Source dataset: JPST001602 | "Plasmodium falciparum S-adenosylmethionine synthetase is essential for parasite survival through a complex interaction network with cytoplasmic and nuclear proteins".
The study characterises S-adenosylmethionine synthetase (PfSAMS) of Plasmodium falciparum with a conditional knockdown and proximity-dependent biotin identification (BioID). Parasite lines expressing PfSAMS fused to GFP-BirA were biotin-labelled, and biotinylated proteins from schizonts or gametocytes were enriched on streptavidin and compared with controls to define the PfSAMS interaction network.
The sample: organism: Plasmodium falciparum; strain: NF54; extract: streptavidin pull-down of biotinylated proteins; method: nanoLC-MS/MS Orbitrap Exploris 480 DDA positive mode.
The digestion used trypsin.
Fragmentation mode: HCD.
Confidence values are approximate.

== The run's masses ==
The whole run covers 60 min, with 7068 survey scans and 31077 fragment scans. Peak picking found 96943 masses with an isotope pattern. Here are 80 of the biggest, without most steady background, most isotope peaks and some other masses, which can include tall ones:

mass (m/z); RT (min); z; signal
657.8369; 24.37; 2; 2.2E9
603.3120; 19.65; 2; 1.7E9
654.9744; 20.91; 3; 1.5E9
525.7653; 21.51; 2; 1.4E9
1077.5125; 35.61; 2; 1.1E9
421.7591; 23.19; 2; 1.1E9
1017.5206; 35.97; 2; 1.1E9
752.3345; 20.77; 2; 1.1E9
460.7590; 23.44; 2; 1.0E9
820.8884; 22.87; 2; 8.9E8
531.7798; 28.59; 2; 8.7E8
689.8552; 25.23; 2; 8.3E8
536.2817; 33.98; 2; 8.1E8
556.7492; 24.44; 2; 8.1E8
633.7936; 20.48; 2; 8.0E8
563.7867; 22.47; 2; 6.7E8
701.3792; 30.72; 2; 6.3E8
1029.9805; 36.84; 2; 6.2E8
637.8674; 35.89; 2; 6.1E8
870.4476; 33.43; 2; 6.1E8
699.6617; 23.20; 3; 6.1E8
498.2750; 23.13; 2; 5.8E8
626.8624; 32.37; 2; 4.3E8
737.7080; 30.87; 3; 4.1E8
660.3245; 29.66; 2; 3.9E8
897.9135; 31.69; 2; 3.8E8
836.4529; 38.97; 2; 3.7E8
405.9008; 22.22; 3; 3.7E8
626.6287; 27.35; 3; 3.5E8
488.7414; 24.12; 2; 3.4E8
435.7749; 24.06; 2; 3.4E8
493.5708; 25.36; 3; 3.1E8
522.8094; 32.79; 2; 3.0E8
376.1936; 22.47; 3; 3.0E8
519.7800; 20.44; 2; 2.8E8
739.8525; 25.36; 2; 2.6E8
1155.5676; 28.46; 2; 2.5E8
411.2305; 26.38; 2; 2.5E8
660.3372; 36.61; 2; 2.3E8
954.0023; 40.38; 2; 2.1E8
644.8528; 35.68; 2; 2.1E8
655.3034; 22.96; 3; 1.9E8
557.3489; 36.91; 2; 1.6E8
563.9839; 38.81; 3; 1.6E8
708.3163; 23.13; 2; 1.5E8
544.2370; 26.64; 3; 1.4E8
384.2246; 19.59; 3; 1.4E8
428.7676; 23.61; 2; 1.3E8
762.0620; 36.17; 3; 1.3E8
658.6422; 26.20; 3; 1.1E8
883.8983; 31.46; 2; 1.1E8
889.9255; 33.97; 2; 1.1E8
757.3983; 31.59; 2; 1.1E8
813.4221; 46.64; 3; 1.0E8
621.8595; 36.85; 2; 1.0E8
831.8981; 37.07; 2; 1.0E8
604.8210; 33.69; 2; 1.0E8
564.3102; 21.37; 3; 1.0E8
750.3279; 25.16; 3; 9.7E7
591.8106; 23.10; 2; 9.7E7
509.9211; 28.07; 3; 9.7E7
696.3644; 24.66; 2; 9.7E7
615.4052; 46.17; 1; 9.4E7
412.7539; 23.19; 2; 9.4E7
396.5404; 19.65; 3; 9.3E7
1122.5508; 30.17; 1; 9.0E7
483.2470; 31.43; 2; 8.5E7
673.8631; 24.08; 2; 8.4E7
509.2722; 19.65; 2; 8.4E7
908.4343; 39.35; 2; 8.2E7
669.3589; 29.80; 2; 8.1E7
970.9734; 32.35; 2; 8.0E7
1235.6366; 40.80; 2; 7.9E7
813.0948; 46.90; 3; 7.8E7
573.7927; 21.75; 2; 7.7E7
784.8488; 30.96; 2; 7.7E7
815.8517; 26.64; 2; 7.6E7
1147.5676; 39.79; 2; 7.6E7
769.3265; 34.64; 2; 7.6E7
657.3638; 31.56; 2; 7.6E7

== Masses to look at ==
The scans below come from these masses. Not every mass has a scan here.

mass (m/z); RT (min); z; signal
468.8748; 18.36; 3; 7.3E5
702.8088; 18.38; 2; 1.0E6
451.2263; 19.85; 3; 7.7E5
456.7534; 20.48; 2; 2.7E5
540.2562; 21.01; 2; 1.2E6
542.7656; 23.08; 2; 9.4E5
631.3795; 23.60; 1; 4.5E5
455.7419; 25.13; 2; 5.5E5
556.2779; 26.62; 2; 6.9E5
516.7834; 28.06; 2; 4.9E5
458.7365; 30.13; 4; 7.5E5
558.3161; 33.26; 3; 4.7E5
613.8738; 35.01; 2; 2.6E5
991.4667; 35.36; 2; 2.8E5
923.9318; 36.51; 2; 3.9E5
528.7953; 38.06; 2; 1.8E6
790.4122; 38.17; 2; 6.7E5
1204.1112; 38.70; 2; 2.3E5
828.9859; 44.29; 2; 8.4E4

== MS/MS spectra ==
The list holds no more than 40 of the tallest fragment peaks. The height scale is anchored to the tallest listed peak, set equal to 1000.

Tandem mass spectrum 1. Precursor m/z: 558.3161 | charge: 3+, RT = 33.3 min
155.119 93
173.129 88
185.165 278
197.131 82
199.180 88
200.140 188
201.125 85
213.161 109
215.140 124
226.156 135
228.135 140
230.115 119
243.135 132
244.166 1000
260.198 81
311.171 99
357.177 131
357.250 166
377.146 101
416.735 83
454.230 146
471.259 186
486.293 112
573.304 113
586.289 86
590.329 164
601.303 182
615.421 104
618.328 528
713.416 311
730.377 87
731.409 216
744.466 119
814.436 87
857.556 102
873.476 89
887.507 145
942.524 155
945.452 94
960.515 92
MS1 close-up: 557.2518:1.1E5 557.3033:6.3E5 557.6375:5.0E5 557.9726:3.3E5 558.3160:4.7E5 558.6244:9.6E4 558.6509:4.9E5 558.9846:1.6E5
Sequences that fit:
1. KLDNFLTQNIEIPK [0.99]
Peaks accounted for: 244.166 y2 +PK; 357.250 y3 +I; 486.293 y4 +E; 713.416 y6 +NI; 942.524 y8 +TQ; 471.259 b4; 618.328 b5 +F; 731.409 b6 +L; 416.735 b7^2 +T; 960.515 b8 +Q; 226.156 y2-H2O; 454.230 b4-NH3; 601.303 b5-NH3; 814.436 b7-H2O; 590.329 a5; 197.131 internal LT-H2O; 200.140 internal NI-CO; 215.140 internal LT; 228.135 internal NI; 230.115 internal TQ; 243.135 internal IE; 357.177 internal NIE; 377.146 internal DNF

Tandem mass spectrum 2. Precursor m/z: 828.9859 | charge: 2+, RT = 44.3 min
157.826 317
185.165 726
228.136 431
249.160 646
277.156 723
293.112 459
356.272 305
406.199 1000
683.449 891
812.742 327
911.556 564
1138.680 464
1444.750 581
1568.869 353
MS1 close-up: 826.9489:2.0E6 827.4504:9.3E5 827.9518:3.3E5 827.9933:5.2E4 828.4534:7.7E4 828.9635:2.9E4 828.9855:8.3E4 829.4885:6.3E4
Sequences that fit:
1. IYEINLDIPNVLLK [0.90]
Peaks accounted for: 683.449 y6; 911.556 y8 +DI; 1138.680 y10 +NL; 277.156 b2 +IY; 406.199 b3 +E; 249.160 a2; 228.136 internal IN; 293.112 internal YE

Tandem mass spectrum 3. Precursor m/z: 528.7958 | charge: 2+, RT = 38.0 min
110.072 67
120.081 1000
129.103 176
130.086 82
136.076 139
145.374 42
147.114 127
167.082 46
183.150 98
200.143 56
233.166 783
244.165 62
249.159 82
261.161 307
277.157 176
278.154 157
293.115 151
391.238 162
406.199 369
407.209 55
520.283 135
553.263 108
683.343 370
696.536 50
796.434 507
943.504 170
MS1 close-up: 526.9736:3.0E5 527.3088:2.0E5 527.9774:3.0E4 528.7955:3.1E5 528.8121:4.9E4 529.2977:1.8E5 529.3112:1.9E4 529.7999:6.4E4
Sequences that fit:
1. LFIYELMK [0.99]
Peaks accounted for: 147.114 y1 +K; 278.154 y2 +M; 391.238 y3 +L; 520.283 y4 +E; 683.343 y5 +Y; 796.434 y6 +I; 943.504 y7 +F; 261.161 b2 +LF; 129.103 y1-H2O; 130.086 y1-NH3; 233.166 a2; 249.159 internal IY-CO; 277.157 internal IY; 293.115 internal YE; 406.199 internal IYE; 120.081 F immonium; 136.076 Y immonium

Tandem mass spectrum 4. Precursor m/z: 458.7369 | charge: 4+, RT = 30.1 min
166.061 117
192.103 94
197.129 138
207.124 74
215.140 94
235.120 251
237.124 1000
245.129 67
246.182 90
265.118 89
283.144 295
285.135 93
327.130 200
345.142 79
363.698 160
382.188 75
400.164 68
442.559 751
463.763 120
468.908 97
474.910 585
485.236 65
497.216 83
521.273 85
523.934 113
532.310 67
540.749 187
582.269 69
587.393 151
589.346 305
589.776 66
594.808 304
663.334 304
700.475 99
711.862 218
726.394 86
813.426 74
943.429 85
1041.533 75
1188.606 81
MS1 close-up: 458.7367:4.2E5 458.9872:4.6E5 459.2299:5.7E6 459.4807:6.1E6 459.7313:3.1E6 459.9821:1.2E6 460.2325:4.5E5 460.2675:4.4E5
Sequences that fit: not identified

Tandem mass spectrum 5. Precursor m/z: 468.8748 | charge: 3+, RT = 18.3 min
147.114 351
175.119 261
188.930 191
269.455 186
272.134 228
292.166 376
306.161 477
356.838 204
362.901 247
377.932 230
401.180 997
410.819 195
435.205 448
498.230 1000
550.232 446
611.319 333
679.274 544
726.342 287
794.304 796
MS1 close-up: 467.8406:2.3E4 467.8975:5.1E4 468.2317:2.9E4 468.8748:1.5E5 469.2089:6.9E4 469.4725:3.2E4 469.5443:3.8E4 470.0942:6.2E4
Sequences that fit:
1. DREPIDEDEMR [0.99]
Peaks accounted for: 175.119 y1 +R; 306.161 y2 +M; 435.205 y3 +E; 550.232 y4 +D; 679.274 y5 +E; 794.304 y6 +D; 272.134 b2 +DR; 401.180 b3 +E; 498.230 b4 +P; 611.319 b5 +I; 726.342 b6 +D

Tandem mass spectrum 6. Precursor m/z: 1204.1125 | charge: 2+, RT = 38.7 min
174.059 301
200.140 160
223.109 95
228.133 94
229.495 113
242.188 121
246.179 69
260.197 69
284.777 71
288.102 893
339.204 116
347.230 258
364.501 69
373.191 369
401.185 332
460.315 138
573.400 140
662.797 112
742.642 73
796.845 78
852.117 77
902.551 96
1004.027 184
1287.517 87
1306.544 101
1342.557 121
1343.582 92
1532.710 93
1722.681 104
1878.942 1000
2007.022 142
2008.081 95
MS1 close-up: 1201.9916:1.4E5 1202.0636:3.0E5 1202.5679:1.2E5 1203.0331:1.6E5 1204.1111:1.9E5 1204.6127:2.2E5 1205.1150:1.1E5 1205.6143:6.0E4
Sequences that fit:
1. (+42.01)-MNIKPNDEQTEYSEILISIK [0.99]
Peaks accounted for: 260.197 y2 +IK; 347.230 y3 +S; 460.315 y4 +I; 573.400 y5 +L; 902.551 y8 +SEI; 1878.942 y16; 2007.022 y17 +K; 1004.027 y17^2; 174.059 b1 +(+42.01)-M; 288.102 b2 +N; 401.185 b3 +I; 796.845 b13^2; 242.188 y2-H2O; 662.797 b11-H2O^2; 373.191 a3; 200.140 internal NI-CO; 228.133 internal NI

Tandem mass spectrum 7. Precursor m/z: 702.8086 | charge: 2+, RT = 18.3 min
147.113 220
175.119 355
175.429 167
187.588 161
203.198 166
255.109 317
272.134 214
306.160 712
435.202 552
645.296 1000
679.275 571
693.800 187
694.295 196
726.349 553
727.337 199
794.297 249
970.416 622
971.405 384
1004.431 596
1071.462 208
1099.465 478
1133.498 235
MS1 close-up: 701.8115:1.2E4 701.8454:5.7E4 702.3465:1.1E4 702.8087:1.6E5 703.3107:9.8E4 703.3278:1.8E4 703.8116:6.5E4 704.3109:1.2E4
The same neutral mass as scan 5, at another charge and at about the same time. Recurring here: scan 5's b2, b6, y1, y2, y3, y5 and y6.
Sequences that fit:
1. DREPIDEDEMR [0.99]
Peaks accounted for: 175.119 y1 +R; 306.160 y2 +M; 435.202 y3 +E; 679.275 y5 +ED; 794.297 y6 +D; 1004.431 y8 +PI; 1133.498 y9 +E; 645.296 y10^2 +R; 272.134 b2 +DR; 726.349 b6; 970.416 b8 +ED; 1099.465 b9 +E; 255.109 b2-NH3; 1071.462 a9; 693.800 p-H2O^2; 694.295 p-NH3^2

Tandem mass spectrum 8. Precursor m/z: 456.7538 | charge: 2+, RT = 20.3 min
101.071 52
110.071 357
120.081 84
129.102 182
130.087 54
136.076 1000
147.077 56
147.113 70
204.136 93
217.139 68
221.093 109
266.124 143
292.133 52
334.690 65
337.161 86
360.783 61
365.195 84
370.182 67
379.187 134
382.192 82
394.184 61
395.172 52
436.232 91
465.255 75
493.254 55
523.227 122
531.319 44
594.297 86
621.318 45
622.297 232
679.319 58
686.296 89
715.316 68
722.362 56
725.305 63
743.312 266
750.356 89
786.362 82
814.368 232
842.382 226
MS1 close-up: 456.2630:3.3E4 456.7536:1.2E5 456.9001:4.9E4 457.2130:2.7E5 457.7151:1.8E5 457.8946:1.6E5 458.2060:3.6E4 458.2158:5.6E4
Sequences that fit:
1. IMHLVDGK [0.55]
Peaks accounted for: 147.113 y1 +K; 204.136 y2 +G; 531.319 y5 +LVD; 334.690 y6^2 +H; 382.192 b3 +IMH; 129.102 y1-H2O; 130.087 y1-NH3; 217.139 a2; 110.071 H immonium

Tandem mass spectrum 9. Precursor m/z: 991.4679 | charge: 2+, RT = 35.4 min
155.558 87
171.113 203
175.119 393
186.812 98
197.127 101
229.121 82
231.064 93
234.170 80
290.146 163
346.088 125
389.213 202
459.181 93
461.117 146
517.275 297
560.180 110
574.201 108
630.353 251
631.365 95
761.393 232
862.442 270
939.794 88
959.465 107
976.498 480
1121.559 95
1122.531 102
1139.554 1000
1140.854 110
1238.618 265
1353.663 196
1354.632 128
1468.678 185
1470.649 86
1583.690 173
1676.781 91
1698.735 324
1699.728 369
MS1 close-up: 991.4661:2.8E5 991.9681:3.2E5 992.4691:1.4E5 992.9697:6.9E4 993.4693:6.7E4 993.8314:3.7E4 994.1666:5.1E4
Sequences that fit:
1. GIIDDDDVYNTMLQVDR [0.99]
Peaks accounted for: 175.119 y1 +R; 290.146 y2 +D; 389.213 y3 +V; 517.275 y4 +Q; 630.353 y5 +L; 761.393 y6 +M; 862.442 y7 +T; 976.498 y8 +N; 1139.554 y9 +Y; 1238.618 y10 +V; 1353.663 y11 +D; 1468.678 y12 +D; 1583.690 y13 +D; 1698.735 y14 +D; 171.113 b2 +GI; 959.465 y8-NH3; 1121.559 y9-H2O; 1122.531 y9-NH3; 229.121 internal ID; 346.088 internal DDD; 461.117 internal DDDD; 1699.728 y14 iso1

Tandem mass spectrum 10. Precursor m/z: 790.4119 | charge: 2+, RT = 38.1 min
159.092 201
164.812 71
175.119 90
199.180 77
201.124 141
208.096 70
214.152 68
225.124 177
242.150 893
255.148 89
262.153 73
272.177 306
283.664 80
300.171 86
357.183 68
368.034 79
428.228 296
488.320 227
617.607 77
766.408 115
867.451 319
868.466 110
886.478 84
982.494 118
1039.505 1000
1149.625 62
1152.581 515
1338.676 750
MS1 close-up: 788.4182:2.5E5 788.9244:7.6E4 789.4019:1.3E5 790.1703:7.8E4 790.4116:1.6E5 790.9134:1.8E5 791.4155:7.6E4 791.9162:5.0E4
Sequences that fit:
1. LQWIGDTYDILSR [0.99]
Peaks accounted for: 175.119 y1 +R; 262.153 y2 +S; 488.320 y4 +IL; 766.408 y6 +YD; 867.451 y7 +T; 982.494 y8 +D; 1039.505 y9 +G; 1152.581 y10 +I; 1338.676 y11 +W; 242.150 b2 +LQ; 428.228 b3 +W; 225.124 b2-NH3; 214.152 a2; 201.124 internal LS; 272.177 internal WI-CO; 300.171 internal WI; 159.092 W immonium

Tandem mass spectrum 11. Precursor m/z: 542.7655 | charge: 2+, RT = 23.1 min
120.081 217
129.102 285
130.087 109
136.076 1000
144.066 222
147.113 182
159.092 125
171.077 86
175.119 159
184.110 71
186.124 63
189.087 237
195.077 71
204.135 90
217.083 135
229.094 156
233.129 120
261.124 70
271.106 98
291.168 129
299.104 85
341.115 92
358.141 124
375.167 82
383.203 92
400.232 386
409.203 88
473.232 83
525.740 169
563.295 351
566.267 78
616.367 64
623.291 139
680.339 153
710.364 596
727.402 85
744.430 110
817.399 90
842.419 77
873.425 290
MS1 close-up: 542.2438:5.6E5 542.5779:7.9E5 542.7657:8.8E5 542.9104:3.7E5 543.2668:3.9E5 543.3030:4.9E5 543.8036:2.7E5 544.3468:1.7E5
Sequences that fit:
1. NPYFYPQR [0.99]
Peaks accounted for: 175.119 y1 +R; 400.232 y3 +PQ; 563.295 y4 +Y; 710.364 y5 +F; 873.425 y6 +Y; 375.167 b3 +NPY; 383.203 y3-NH3; 195.077 b2-NH3; 358.141 b3-NH3; 184.110 a2; 233.129 internal PY-CO; 261.124 internal PY; 120.081 F immonium; 136.076 Y immonium

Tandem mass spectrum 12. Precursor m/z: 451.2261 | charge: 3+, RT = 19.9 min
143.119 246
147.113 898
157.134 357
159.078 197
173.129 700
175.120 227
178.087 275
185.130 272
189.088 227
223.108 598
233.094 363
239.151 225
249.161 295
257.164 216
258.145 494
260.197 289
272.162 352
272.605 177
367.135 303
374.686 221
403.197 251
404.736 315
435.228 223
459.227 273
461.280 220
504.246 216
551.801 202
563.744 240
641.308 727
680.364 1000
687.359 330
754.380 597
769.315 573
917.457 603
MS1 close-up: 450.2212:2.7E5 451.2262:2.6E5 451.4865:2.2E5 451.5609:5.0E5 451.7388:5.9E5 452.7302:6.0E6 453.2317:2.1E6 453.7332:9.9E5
Sequences that fit:
1. YSALYIHNDQK [0.90]
Peaks accounted for: 147.113 y1 +K; 504.246 y4 +NDQ; 641.308 y5 +H; 754.380 y6 +I; 917.457 y7 +Y; 459.227 y7^2; 435.228 b4; 257.164 y2-H2O; 258.145 y2-NH3; 233.094 b2-H2O; 223.108 a2; 272.162 internal SAL; 461.280 internal ALYI

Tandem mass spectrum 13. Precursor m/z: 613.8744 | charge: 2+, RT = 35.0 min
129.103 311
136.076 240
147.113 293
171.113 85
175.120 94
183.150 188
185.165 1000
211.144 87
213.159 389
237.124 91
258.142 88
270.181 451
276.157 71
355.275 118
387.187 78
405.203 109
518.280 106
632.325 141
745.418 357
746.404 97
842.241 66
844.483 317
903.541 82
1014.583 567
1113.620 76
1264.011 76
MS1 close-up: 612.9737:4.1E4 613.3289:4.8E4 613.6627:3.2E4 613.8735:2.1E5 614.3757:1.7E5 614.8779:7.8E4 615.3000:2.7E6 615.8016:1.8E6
Sequences that fit:
1. IVGLVLNIEEK [0.99]
Peaks accounted for: 147.113 y1 +K; 276.157 y2 +E; 405.203 y3 +E; 518.280 y4 +I; 632.325 y5 +N; 745.418 y6 +L; 844.483 y7 +V; 1014.583 y9 +GL; 213.159 b2 +IV; 270.181 b3 +G; 129.103 y1-H2O; 258.142 y2-H2O; 387.187 y3-H2O; 185.165 a2; 171.113 internal GL

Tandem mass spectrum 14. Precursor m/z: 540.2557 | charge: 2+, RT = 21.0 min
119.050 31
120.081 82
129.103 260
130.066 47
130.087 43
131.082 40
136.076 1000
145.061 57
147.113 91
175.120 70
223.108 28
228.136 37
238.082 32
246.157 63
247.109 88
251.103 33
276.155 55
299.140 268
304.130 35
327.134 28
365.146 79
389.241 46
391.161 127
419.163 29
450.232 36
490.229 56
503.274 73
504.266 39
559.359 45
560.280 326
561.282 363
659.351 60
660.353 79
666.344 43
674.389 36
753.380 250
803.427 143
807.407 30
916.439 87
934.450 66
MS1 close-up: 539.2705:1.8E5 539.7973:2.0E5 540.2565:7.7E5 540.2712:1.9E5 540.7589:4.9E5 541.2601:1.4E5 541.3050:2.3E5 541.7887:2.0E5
Sequences that fit:
1. YYSYNIEK [0.99]
Peaks accounted for: 147.113 y1 +K; 276.155 y2 +E; 389.241 y3 +I; 503.274 y4 +N; 666.344 y5 +Y; 753.380 y6 +S; 916.439 y7 +Y; 327.134 b2 +YY; 129.103 y1-H2O; 130.087 y1-NH3; 299.140 a2; 223.108 internal YS-CO; 228.136 internal NI; 251.103 internal YS; 365.146 internal SYN; 136.076 Y immonium

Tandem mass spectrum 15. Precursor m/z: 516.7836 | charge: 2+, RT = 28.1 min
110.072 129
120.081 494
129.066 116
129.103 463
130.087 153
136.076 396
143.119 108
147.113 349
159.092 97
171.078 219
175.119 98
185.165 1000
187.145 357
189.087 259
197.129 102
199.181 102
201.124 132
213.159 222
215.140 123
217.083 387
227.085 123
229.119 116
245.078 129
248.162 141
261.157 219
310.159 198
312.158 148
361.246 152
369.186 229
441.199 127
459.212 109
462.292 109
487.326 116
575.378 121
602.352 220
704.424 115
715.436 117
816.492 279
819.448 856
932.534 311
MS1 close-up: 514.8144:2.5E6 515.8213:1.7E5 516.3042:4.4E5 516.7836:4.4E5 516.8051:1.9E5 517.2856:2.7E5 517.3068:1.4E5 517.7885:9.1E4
Sequences that fit:
1. TDTLDLLNK [0.99]
Peaks accounted for: 147.113 y1 +K; 261.157 y2 +N; 487.326 y4 +LL; 602.352 y5 +D; 715.436 y6 +L; 816.492 y7 +T; 217.083 b2 +TD; 129.103 y1-H2O; 130.087 y1-NH3; 189.087 a2
Likely co-fragmented peptide: VLDELTLTK (2+, m/z 516.30): 213.159 b2; 248.162 y2; 361.246 y3; 462.292 y4; 575.378 y5; 704.424 y6; 819.448 y7; 932.534 y8

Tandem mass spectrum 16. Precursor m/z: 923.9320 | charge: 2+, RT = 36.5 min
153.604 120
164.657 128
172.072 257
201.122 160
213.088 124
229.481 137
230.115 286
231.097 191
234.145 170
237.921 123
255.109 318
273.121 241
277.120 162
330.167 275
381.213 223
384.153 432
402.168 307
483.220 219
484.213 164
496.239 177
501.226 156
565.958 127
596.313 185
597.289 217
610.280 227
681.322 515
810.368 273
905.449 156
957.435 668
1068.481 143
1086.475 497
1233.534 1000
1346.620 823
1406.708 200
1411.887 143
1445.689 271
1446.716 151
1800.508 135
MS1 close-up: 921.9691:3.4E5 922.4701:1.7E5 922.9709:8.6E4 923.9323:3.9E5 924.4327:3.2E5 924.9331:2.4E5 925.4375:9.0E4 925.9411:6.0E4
Sequences that fit:
1. GNTEVLFEFEANDFSK [0.99]
Peaks accounted for: 234.145 y2 +SK; 381.213 y3 +F; 496.239 y4 +D; 610.280 y5 +N; 681.322 y6 +A; 810.368 y7 +E; 957.435 y8 +F; 1086.475 y9 +E; 1233.534 y10 +F; 1346.620 y11 +L; 1445.689 y12 +V; 172.072 b2 +GN; 273.121 b3 +T; 402.168 b4 +E; 501.226 b5 +V; 1068.481 y9-H2O; 255.109 b3-H2O; 384.153 b4-H2O; 483.220 b5-H2O; 484.213 b5-NH3; 596.313 b6-H2O; 597.289 b6-NH3; 213.088 internal TE-H2O; 231.097 internal TE; 277.120 internal FE; 330.167 internal TEV

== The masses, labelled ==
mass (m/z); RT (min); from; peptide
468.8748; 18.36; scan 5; DREPIDEDEMR
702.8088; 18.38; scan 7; DREPIDEDEMR
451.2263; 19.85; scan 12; YSALYIHNDQK
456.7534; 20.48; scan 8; IMHLVDGK (uncertain)
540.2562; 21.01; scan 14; YYSYNIEK
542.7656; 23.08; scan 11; NPYFYPQR
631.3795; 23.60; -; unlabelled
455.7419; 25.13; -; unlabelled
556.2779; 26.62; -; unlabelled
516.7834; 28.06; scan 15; TDTLDLLNK
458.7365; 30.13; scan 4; unlabelled
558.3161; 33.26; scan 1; KLDNFLTQNIEIPK
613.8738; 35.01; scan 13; IVGLVLNIEEK
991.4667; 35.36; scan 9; GIIDDDDVYNTMLQVDR
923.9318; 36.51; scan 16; GNTEVLFEFEANDFSK
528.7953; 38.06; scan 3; LFIYELMK
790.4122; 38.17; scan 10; LQWIGDTYDILSR
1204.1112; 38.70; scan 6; (+42.01)-MNIKPNDEQTEYSEILISIK
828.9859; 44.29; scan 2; IYEINLDIPNVLLK